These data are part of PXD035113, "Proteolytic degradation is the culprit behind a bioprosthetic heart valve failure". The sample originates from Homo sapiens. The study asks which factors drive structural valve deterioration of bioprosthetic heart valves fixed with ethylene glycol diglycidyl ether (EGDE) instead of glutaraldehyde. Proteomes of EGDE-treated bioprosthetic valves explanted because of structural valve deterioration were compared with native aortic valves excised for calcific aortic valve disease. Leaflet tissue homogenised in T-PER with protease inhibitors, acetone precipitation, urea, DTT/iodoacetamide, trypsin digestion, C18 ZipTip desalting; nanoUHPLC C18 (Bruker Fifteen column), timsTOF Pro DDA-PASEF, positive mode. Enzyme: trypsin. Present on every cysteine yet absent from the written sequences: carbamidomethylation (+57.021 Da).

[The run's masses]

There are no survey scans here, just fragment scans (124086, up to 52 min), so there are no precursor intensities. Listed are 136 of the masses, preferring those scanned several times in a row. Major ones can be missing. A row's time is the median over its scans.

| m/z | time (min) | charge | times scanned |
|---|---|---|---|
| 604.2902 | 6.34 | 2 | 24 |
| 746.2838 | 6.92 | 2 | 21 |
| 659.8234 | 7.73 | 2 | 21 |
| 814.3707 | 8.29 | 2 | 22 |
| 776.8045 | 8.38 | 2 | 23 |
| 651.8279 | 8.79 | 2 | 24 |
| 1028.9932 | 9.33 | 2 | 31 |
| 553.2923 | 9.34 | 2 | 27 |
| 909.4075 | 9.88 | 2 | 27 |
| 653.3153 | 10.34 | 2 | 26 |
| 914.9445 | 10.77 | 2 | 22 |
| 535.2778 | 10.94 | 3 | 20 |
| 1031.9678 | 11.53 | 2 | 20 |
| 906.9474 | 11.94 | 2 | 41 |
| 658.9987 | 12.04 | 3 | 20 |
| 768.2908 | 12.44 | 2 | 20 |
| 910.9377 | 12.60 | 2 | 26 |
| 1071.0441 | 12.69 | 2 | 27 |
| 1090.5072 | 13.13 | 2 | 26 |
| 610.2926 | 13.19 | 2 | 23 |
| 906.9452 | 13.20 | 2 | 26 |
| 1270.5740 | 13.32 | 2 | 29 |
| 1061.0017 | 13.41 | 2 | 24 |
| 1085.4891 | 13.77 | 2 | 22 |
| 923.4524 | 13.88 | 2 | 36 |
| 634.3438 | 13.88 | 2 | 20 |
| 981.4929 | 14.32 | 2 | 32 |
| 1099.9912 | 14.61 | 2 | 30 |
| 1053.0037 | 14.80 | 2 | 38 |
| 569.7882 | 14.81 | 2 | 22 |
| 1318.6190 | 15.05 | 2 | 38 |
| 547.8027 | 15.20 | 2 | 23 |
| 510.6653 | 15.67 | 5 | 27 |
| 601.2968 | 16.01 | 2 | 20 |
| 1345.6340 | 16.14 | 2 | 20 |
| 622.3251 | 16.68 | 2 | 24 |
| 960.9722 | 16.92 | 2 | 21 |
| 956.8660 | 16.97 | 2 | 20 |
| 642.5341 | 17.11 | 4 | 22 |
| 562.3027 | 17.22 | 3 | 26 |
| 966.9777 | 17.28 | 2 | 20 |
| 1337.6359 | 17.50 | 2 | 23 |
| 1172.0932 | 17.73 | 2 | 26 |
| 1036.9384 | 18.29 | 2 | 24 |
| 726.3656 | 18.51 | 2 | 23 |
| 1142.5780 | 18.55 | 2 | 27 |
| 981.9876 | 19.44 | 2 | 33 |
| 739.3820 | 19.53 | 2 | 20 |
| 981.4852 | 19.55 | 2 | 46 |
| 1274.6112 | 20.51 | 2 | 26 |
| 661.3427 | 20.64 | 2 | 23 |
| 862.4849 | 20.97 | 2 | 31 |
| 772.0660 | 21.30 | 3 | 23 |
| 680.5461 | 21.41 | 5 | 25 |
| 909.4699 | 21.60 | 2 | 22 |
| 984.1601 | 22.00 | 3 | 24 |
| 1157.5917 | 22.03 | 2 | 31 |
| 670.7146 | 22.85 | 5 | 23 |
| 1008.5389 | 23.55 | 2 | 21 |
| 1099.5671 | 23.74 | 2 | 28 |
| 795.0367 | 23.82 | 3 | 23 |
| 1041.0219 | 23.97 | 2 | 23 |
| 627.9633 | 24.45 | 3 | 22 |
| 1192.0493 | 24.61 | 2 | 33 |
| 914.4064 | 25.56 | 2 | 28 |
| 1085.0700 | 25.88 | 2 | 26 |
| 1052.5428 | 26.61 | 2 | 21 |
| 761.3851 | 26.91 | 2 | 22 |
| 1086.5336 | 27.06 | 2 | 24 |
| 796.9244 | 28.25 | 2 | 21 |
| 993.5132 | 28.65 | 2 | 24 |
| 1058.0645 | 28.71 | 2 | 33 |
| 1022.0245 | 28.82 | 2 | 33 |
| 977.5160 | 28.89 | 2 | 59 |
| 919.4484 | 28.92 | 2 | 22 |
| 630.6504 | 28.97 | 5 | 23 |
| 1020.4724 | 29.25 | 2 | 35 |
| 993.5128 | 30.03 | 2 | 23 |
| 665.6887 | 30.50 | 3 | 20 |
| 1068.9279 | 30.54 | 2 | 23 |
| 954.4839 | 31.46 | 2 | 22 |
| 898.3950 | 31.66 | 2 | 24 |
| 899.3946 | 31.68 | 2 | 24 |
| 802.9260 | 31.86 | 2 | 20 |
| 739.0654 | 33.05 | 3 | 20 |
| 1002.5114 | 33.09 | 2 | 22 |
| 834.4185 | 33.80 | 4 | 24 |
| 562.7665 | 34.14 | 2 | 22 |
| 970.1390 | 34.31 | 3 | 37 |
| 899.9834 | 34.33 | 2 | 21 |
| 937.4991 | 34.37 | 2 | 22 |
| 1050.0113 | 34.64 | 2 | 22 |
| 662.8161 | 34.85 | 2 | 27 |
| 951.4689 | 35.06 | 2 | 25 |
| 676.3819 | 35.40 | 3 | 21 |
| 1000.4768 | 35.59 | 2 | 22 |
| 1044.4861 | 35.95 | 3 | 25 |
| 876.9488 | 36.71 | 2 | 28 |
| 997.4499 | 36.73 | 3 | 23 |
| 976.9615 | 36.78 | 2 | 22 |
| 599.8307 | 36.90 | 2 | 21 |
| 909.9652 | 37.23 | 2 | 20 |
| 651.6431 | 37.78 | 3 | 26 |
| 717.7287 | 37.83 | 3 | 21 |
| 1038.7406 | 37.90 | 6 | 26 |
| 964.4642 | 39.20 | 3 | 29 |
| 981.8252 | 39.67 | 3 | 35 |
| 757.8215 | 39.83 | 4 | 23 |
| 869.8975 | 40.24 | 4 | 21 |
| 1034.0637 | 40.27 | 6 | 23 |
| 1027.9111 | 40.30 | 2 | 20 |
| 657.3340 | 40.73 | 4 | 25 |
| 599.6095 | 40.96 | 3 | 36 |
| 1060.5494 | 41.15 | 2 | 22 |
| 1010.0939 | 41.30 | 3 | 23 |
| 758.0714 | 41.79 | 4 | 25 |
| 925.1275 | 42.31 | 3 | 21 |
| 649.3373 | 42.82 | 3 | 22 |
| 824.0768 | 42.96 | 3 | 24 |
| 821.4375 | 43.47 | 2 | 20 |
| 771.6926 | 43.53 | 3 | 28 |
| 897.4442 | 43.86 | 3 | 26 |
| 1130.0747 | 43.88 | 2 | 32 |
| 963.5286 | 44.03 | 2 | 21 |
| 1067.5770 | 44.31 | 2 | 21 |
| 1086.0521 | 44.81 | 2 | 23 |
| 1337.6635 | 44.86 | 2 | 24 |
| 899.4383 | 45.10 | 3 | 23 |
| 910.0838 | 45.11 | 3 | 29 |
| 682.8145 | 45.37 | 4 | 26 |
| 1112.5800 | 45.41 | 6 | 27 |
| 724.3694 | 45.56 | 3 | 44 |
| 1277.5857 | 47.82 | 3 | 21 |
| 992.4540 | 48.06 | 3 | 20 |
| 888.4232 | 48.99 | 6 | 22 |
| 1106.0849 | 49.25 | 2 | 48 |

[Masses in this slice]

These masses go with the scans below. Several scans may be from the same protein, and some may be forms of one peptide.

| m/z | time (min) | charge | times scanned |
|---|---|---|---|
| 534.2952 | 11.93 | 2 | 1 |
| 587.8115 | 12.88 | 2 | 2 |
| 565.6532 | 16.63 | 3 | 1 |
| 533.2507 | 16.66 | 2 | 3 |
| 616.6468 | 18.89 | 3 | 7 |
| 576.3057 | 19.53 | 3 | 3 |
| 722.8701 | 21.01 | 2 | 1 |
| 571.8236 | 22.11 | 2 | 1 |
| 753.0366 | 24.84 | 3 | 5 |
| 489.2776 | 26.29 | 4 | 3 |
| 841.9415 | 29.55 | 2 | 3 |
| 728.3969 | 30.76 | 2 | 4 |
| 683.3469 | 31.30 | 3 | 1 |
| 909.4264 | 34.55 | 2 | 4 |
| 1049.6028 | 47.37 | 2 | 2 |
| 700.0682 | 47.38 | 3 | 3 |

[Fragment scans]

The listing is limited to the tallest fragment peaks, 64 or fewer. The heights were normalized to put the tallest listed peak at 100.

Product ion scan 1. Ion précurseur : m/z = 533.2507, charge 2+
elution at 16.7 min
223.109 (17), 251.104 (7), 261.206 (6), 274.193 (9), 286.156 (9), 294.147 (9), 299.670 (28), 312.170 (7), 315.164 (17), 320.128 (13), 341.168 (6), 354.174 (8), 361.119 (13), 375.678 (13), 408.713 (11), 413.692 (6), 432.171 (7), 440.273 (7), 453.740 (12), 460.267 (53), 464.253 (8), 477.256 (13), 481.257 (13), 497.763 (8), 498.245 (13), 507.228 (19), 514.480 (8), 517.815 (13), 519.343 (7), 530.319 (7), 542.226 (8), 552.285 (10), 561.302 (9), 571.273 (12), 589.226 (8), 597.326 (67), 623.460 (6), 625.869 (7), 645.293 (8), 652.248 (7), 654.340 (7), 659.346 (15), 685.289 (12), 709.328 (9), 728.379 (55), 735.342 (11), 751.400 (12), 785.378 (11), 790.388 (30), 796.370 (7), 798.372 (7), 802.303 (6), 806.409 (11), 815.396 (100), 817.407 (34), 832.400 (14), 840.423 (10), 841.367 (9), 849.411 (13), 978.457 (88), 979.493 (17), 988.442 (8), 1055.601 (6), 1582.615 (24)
Marked peaks: 223.109 (a2), 251.104 (b2), 294.147 (a3), 460.267 (y3), 597.326 (y4), 751.400 (y6-CH4SO), 798.372 (y6-NH3), 815.396 (y6), 978.457 (y7)
Call: SYAM[Oxidation]HWVR (95%)

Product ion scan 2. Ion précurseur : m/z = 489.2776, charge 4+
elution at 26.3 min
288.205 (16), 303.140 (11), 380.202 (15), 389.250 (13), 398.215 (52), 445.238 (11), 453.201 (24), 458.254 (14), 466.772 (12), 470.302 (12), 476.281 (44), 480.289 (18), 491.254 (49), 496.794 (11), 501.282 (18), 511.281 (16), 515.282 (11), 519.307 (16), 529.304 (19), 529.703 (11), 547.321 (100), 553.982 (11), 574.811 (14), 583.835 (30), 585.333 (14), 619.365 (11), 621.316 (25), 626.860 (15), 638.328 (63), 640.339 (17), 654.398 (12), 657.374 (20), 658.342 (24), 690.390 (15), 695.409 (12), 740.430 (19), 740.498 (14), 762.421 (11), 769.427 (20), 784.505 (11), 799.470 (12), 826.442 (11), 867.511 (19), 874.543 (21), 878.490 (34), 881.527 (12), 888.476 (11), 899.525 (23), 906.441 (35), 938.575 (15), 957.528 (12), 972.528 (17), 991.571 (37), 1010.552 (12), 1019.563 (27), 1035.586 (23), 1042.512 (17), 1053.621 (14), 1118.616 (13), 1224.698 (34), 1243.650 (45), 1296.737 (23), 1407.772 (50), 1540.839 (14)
Marked peaks: 288.205 (y2), 380.202 (b3-H2O), 389.250 (y3), 398.215 (b3), 476.281 (y4), 529.304 (y5-H2O), 547.321 (y5), 574.811 (b10-H2O(2+)), 657.374 (y6-H2O), 658.342 (y6-NH3), 826.442 (b7), 972.528 (y9), 1224.698 (y11-NH3), 1407.772 (b12)
Call: FLHN[Deamidated]SILRPSLQASTLR (80%)

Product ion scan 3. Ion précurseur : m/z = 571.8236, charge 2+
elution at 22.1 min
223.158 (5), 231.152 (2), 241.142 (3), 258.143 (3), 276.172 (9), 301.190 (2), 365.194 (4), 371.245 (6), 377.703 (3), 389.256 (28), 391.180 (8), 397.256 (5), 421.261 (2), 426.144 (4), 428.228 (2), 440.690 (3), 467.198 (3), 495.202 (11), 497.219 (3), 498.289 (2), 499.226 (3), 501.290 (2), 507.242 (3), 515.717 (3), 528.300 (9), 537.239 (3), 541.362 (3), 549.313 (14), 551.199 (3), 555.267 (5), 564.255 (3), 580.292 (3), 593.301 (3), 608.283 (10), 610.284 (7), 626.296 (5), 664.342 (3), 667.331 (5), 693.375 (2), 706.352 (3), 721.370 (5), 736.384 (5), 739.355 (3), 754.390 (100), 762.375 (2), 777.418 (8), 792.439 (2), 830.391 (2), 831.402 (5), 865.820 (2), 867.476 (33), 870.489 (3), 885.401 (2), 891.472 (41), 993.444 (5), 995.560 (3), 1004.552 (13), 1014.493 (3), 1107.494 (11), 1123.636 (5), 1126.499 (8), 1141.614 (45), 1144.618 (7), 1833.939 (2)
Marked peaks: 276.172 (b2), 371.245 (b3-H2O), 377.703 (y6(2+)), 389.256 (b3), 397.256 (y3), 495.202 (int(PEMH)), 498.289 (y8(2+)), 528.300 (y4), 608.283 (int(PEMHL)), 736.384 (y6-H2O), 754.390 (y6), 867.476 (y7), 995.560 (y8)
Call: FKIPEMHLK (99%)
Probable second peptide in the scan: HINIDQFVR (2+, m/z 571.31): 365.194 (b3), 549.313 (y4), 593.301 (b5), 664.342 (y5), 891.472 (y7), 1004.552 (y8)

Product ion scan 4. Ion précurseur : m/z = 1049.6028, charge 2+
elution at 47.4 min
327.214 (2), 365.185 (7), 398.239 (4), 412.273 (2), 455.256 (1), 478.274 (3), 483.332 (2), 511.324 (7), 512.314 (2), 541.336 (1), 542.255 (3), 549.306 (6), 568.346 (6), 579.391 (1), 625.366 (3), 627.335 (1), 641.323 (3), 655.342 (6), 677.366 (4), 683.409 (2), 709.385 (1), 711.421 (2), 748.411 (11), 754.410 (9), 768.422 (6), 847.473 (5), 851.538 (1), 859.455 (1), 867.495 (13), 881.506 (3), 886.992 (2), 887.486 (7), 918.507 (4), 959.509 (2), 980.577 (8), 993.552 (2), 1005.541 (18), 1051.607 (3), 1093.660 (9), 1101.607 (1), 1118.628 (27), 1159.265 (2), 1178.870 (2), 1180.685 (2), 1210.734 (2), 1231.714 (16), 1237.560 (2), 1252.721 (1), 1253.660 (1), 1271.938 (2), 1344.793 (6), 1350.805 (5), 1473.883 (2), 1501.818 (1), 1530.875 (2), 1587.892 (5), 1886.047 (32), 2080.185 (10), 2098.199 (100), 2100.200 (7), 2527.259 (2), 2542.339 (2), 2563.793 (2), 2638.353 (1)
Marked peaks: 365.185 (y3), 478.274 (y4), 483.332 (a6), 511.324 (b6), 549.306 (y5), 568.346 (b7), 625.366 (b8), 677.366 (y6), 748.411 (y7), 754.410 (b9), 847.473 (y8), 867.495 (b10), 886.992 (y19(2+)), 918.507 (y9), 980.577 (b11), 1005.541 (y10), 1093.660 (b12), 1101.607 (y11-NH3), 1118.628 (y11), 1180.685 (b13), 1231.714 (y12), 1344.793 (y13), 1350.805 (b15), 1530.875 (y15), 1587.892 (y16), 1886.047 (y20), 2098.199 (p)
Call: LVIGGAGGELIISAVAQAIMSK (99%)

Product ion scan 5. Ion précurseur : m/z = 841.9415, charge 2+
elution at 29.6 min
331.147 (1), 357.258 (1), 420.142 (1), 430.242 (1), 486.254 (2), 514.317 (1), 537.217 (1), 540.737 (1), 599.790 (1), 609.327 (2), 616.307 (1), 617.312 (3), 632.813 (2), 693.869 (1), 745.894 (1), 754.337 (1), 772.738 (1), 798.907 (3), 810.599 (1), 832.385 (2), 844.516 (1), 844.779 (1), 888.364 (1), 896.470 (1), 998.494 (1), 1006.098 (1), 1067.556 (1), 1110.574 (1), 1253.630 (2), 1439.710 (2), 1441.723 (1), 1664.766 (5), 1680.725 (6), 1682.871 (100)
Marked peaks: 430.242 (b4), 616.307 (b6), 896.470 (y8-NH3), 998.494 (b10), 1067.556 (y10), 1253.630 (y12), 1439.710 (b14), 1682.871 (p)
Call: PGFKGEGPEVDVNLPK (85%)

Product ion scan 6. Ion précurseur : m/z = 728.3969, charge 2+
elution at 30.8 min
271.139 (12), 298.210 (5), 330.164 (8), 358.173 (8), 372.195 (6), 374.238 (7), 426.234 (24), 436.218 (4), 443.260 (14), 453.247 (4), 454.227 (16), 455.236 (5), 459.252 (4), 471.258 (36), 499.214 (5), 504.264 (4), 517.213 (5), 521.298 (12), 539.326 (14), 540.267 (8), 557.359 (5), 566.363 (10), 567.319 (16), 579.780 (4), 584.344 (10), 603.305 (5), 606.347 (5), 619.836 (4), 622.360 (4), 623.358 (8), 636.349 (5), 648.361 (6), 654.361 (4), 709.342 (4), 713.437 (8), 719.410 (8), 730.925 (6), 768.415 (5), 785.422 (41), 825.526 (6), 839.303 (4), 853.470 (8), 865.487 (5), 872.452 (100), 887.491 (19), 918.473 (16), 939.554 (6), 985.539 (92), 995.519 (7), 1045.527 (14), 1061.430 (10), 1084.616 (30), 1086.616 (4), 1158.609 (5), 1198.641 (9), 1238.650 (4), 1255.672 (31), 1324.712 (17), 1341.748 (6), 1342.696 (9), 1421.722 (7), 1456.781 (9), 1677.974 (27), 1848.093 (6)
Marked peaks: 271.139 (int(GNV)), 358.173 (int(SGNV)), 372.195 (b4), 374.238 (y3), 443.260 (a5), 453.247 (b5-H2O), 454.227 (b5-NH3), 471.258 (b5), 567.319 (b6-NH3), 584.344 (b6), 619.836 (y11-NH3(2+)), 622.360 (y5), 785.422 (y6), 872.452 (y7), 918.473 (b9-NH3), 985.539 (y8), 1084.616 (y9), 1198.641 (y10), 1238.650 (y11-NH3), 1255.672 (y11), 1324.712 (y12-H2O), 1342.696 (y12)
Call: LSGNVLSYTFQVK (99%)

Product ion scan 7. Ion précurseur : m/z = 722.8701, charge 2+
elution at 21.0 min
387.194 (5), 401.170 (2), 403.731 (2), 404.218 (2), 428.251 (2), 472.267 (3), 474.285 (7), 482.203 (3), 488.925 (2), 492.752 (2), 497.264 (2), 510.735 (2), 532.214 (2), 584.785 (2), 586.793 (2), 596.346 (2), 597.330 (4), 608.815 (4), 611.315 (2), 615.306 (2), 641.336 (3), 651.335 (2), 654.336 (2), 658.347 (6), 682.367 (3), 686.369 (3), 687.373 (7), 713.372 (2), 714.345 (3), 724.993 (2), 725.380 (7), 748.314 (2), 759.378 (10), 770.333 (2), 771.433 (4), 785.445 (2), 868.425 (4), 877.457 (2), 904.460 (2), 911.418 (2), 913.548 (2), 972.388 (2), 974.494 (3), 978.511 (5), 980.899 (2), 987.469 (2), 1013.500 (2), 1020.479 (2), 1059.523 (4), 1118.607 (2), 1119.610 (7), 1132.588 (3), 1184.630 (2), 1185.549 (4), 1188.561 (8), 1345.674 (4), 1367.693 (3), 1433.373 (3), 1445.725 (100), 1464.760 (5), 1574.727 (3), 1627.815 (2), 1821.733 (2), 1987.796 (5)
Marked peaks: 401.170 (b4), 474.285 (y4), 532.214 (b5), 608.815 (y11(2+)), 686.369 (y6), 714.345 (p-NH3(2+)), 759.378 (b7), 785.445 (y7), 913.548 (y8), 1185.549 (b11), 1345.674 (y12)
Call: VEGDMKVPDVDIK (99%)

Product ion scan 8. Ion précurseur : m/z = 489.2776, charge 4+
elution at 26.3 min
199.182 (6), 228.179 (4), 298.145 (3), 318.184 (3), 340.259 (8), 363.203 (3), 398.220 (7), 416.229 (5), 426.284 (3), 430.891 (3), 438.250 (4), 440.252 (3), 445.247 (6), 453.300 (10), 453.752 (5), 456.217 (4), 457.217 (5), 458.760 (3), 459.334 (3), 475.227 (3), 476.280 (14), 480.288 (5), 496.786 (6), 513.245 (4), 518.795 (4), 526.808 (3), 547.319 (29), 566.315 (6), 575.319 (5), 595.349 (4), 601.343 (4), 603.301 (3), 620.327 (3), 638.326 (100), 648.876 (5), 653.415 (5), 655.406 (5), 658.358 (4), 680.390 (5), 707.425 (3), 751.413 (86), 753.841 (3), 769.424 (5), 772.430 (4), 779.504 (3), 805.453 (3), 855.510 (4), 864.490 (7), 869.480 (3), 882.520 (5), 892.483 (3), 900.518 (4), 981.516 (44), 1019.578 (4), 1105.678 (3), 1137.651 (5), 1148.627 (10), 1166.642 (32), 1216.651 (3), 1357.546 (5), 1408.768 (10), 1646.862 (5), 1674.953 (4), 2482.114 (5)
Marked peaks: 398.220 (b3), 438.250 (y8(2+)), 476.280 (y4), 513.245 (b4), 547.319 (y5), 658.358 (y6-NH3), 1148.627 (b10-H2O), 1166.642 (b10)
Call: FLHN[Deamidated]SILRPSLQASTLR (40%)

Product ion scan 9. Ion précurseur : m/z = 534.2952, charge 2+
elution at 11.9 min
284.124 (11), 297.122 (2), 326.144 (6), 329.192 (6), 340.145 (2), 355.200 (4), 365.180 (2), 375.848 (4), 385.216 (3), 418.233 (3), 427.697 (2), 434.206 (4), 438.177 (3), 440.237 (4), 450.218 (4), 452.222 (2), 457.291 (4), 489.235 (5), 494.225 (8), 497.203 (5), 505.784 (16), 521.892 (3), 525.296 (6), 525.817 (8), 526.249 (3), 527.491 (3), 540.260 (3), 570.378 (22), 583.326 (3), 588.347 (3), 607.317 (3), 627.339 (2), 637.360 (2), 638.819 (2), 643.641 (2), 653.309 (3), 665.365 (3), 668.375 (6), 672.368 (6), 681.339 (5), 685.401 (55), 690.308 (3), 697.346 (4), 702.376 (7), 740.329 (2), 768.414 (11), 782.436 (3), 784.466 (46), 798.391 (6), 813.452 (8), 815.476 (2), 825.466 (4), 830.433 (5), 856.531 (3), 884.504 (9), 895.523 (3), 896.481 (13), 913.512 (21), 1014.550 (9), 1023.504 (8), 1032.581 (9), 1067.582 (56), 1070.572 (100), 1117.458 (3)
Marked peaks: 284.124 (b3), 329.192 (y3), 365.180 (b4-H2O), 457.291 (y4), 505.784 (y9(2+)), 525.296 (p-H2O(2+)), 570.378 (y5), 668.375 (y6-NH3), 685.401 (y6), 784.466 (y7), 896.481 (y8-NH3), 913.512 (y8), 1067.582 (p)
Call: GPEVDLKGPR (99%)

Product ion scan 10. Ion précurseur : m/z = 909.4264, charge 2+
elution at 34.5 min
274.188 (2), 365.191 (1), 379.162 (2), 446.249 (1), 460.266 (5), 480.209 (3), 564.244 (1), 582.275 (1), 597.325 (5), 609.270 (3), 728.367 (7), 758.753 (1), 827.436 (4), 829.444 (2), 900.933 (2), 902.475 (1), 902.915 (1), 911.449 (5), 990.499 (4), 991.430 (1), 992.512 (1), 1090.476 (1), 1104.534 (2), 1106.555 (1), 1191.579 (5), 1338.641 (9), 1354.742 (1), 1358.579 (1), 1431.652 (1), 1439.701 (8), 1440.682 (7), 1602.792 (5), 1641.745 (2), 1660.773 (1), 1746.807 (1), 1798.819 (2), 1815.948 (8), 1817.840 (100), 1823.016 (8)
Marked peaks: 274.188 (y2), 460.266 (y3), 597.325 (y4), 728.367 (y5), 1090.476 (b11), 1358.579 (b13), 1746.807 (y15), 1817.840 (p)
Call: AASGFTFSSYAMHWVR (90%)

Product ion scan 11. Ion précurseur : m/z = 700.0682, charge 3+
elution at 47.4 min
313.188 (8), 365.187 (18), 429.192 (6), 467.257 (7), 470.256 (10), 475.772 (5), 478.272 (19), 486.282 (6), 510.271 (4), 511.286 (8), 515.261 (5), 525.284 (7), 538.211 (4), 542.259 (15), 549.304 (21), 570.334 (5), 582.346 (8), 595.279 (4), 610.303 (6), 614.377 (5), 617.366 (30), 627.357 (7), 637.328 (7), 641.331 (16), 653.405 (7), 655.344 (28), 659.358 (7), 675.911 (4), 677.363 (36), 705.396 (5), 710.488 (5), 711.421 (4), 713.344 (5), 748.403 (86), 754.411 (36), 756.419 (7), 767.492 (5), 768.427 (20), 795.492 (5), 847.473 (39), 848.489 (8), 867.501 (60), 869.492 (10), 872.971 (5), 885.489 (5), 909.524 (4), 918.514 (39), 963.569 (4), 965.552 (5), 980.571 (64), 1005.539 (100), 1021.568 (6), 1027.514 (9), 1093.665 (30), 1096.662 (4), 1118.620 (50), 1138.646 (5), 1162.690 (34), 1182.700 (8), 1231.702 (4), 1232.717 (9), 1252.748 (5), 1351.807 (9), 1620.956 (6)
Same neutral mass as scan 4, in a different charge state and at about the same time. Recurring here: scan 4's y5, y6, y7, y8, y9, y10, y11 and y12.
Marked peaks: 313.188 (int(QAI)), 365.187 (y3), 478.272 (y4), 549.304 (y5), 659.358 (y6-H2O), 677.363 (y6), 748.403 (y7), 754.411 (b9), 847.473 (y8), 867.501 (b10), 918.514 (y9), 980.571 (b11), 1005.539 (y10), 1093.665 (b12), 1118.620 (y11), 1162.690 (b13-H2O), 1231.702 (y12), 1620.956 (b18)
Call: LVIGGAGGELIISAVAQAIMSK (99%)

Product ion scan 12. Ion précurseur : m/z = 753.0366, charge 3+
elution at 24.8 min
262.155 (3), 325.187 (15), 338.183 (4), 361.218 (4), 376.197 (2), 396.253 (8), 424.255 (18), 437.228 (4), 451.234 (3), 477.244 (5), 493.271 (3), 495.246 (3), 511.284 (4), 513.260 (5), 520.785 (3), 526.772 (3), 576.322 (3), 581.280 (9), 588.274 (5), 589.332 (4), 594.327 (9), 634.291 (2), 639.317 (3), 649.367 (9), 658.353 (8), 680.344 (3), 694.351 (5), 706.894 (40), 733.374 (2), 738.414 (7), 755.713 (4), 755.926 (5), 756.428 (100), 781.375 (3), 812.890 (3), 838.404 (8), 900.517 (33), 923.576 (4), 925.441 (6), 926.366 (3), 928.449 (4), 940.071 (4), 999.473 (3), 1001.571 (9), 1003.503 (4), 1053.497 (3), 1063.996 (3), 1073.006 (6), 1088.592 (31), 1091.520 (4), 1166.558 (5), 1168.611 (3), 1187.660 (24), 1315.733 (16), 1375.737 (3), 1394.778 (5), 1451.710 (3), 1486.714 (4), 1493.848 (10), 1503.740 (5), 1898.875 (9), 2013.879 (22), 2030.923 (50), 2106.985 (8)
Marked peaks: 338.183 (y2), 694.351 (y6), 781.375 (y7), 812.890 (y15(2+)), 838.404 (y8), 925.441 (y9), 928.449 (b8), 1053.497 (y10), 1063.996 (y19-NH3(2+)), 1091.520 (b9), 1898.875 (y17-NH3), 2013.879 (y18-NH3), 2030.923 (y18)
Call: LIDQYGTHYLQSGSLGGEYR (99%)

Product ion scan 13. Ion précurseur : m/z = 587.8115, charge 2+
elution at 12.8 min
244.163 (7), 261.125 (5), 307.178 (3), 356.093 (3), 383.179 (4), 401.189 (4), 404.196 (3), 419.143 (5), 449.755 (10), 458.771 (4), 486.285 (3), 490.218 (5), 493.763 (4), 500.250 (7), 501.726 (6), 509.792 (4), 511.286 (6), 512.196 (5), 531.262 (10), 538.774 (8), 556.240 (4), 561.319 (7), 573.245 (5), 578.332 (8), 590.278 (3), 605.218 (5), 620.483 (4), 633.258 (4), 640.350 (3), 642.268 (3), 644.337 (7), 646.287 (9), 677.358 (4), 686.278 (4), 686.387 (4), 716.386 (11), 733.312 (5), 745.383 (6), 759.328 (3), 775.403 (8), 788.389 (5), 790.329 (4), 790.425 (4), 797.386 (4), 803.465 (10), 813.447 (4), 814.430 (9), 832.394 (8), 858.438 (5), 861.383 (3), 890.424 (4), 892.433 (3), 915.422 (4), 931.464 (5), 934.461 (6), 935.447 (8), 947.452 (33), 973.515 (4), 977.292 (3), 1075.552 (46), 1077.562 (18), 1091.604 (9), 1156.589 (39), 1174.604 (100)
Marked peaks: 244.163 (y2), 531.262 (b5), 646.287 (b6), 775.403 (y7), 832.394 (b8), 890.424 (y8), 931.464 (b9), 947.452 (y9), 1075.552 (y10)
Call: VKGDMDVSVPK (99%)

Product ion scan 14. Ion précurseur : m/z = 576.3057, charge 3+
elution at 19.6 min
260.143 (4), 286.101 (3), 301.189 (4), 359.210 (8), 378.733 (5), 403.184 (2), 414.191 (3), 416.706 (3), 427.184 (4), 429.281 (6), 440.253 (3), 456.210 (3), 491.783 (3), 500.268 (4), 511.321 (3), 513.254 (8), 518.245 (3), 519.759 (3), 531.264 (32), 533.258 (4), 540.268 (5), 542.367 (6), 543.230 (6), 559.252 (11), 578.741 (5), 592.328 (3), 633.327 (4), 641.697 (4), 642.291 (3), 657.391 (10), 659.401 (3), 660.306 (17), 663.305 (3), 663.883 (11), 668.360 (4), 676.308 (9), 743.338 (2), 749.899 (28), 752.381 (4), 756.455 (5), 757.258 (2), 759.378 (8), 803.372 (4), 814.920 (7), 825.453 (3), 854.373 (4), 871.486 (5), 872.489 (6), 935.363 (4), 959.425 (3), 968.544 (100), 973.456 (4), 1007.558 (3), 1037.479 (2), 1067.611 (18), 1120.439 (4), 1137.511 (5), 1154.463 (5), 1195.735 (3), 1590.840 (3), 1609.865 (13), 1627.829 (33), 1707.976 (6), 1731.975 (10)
Against scan 7, the neutral mass is about 282.17 Da heavier. The peaks in common include scan 7's b7. Moved by the same mass, divided by the ion's charge: scan 7's y4 to 756.455 (y7 here), y6 to 968.544 (y9 here), y7 to 1067.611 (y10 here), y11(2+) to 749.899 (y14(2+) here), y12 to 1627.829 (y15 here).
Marked peaks: 260.143 (int(MK)), 301.189 (y3), 359.210 (int(MKV)), 378.733 (y7(2+)), 427.184 (int(PDVD)), 429.281 (y4), 440.253 (int(KVPD)), 500.268 (y14(3+)), 540.268 (int(PDVDI)), 542.367 (y5), 642.291 (b6-H2O), 657.391 (y6), 660.306 (b6), 663.883 (y12(2+)), 668.360 (int(PDVDIK)), 749.899 (y14(2+)), 756.455 (y7), 759.378 (b7), 871.486 (y8), 968.544 (y9), 1067.611 (y10), 1627.829 (y15)
Call: VEGDMKVPDVDIKGPK (99%)

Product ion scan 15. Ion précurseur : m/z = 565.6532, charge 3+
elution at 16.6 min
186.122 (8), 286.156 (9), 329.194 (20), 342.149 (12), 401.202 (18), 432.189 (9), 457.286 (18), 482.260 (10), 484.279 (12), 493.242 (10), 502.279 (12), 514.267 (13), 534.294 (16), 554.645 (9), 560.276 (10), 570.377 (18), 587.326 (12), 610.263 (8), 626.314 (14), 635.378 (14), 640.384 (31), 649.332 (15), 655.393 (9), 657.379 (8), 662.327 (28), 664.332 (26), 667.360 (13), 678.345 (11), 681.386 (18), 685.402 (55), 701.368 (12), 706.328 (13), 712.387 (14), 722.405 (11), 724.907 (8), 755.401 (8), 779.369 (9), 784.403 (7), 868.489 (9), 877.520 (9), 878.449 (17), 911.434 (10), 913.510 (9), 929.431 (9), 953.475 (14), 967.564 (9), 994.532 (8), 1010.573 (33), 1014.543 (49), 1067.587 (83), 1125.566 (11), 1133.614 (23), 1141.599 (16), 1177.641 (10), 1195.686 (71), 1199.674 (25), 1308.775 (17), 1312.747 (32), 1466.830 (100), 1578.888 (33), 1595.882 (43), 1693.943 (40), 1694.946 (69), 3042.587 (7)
Against scan 9, this peptide measures about 627.36 Da heavier. Recurring here: that scan's y3, y4, y5, y6 and y8.
Marked peaks: 329.194 (y3), 401.202 (int(EGTL)), 457.286 (y4), 482.260 (b5-H2O), 534.294 (y10(2+)), 570.377 (y5), 685.402 (y6), 712.387 (b14(2+)), 724.907 (y14-H2O(2+)), 913.510 (y8), 1010.573 (y9), 1067.587 (y10), 1125.566 (b11), 1195.686 (y11), 1308.775 (y12), 1466.830 (y14), 1595.882 (y15), 1694.946 (p)
Call: VEGTLKGPEVDLKGPR (99%)

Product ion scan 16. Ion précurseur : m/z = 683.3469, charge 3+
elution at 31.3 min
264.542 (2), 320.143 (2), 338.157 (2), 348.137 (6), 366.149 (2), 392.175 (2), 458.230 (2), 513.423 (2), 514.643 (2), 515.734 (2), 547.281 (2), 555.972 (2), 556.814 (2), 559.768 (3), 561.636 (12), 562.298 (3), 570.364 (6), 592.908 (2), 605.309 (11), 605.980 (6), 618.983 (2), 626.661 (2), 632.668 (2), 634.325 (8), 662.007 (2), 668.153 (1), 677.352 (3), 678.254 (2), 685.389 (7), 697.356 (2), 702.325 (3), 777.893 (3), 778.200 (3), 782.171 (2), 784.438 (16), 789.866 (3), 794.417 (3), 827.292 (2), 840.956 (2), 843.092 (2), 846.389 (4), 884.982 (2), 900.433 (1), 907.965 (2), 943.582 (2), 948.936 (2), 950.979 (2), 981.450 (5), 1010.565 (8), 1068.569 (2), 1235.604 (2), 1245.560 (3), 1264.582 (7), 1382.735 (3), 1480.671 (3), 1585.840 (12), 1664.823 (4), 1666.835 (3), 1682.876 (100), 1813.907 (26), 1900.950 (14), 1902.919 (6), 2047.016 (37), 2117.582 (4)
Marked peaks: 338.157 (a3), 348.137 (b3-H2O), 366.149 (b3), 570.364 (y5), 605.309 (y17(3+)), 634.325 (y18(3+)), 677.352 (p-H2O(3+)), 685.389 (y6), 846.389 (b16(2+)), 950.979 (y18(2+)), 981.450 (b9), 1010.565 (y9), 1264.582 (b12), 1585.840 (y15), 1682.876 (y16), 1813.907 (y17), 1900.950 (y18)
Call: FSMPGFKGEGPEVDVNLPK (99%)

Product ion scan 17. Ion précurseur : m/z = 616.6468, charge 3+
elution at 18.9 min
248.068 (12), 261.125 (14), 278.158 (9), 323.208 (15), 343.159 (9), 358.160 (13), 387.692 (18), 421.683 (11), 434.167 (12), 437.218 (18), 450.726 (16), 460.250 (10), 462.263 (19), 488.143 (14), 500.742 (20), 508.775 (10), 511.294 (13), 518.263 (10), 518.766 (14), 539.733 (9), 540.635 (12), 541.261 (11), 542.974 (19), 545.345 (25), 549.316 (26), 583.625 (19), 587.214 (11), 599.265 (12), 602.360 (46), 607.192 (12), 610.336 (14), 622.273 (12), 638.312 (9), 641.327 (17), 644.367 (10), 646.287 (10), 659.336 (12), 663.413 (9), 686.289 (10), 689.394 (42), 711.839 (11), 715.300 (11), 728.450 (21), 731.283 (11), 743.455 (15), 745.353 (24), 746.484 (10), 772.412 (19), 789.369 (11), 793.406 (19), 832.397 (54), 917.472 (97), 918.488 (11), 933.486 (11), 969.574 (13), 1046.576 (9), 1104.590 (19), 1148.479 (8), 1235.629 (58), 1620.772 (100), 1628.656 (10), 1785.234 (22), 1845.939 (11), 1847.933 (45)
Relative to scan 13, this peptide measures about 673.31 Da heavier. Shared peaks include that scan's b6 and b8. Moved by the same mass: scan 13's y2 to 917.472 (y8 here), y9 to 1620.772 (y15 here).
Marked peaks: 261.125 (y2-NH3), 278.158 (y2), 450.726 (y8-NH3(2+)), 508.775 (y9(2+)), 583.625 (y16(3+)), 646.287 (b6), 659.336 (y12(2+)), 745.353 (b7), 832.397 (b8), 917.472 (y8), 1620.772 (y15), 1847.933 (p)
Call: VKGDMDVSVPKVEGEMK (90%)

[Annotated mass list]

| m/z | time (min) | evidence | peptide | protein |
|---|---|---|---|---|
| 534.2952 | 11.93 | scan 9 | GPEVDLKGPR | AHNAK |
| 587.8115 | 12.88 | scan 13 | VKGDMDVSVPK | AHNAK |
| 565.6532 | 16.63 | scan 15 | VEGTLKGPEVDLKGPR | AHNAK |
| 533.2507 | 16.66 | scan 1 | SYAM[Oxidation]HWVR | IGHV3-30-3 (or a close relative) |
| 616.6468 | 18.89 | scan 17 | VKGDMDVSVPKVEGEMK | AHNAK |
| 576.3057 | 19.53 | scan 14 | VEGDMKVPDVDIKGPK | AHNAK |
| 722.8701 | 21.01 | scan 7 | VEGDMKVPDVDIK | AHNAK |
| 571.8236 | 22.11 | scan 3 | FKIPEMHLK | AHNAK |
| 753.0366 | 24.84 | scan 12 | LIDQYGTHYLQSGSLGGEYR | C7 |
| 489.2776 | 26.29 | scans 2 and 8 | FLHN[Deamidated]SILRPSLQASTLR (uncertain) | GGT5, if the peptide is right |
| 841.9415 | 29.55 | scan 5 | PGFKGEGPEVDVNLPK | AHNAK |
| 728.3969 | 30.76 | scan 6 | LSGNVLSYTFQVK | C7 |
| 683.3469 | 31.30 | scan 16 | FSMPGFKGEGPEVDVNLPK | AHNAK |
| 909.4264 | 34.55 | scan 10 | AASGFTFSSYAMHWVR | IGHV3-30-3 (or a close relative) |
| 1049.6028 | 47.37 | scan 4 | LVIGGAGGELIISAVAQAIMSK | GGT5 |
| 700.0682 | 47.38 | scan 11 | LVIGGAGGELIISAVAQAIMSK | GGT5 |

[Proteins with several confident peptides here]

- Scans 1 and 10: 2 peptides of Immunoglobulin heavy variable 3-30-3 (IGHV3-30-3, P0DP02). These scans cover residues 42-57 of its 117 residues. Each could also come from a close relative.
- Scans 3, 5, 7, 9, 13, 14, 15, 16 and 17: 9 peptides of Neuroblast differentiation-associated protein AHNAK (AHNAK, Q09666). These scans cover residues 1667-1683, 2251-2269, 3116-3131, 3733-3741 and 4874-4889 of its 5890 residues.
- Scans 6 and 12: 2 peptides of Complement component C7 (C7, P10643). These scans cover residues 179-191 and 295-314 of its 843 residues.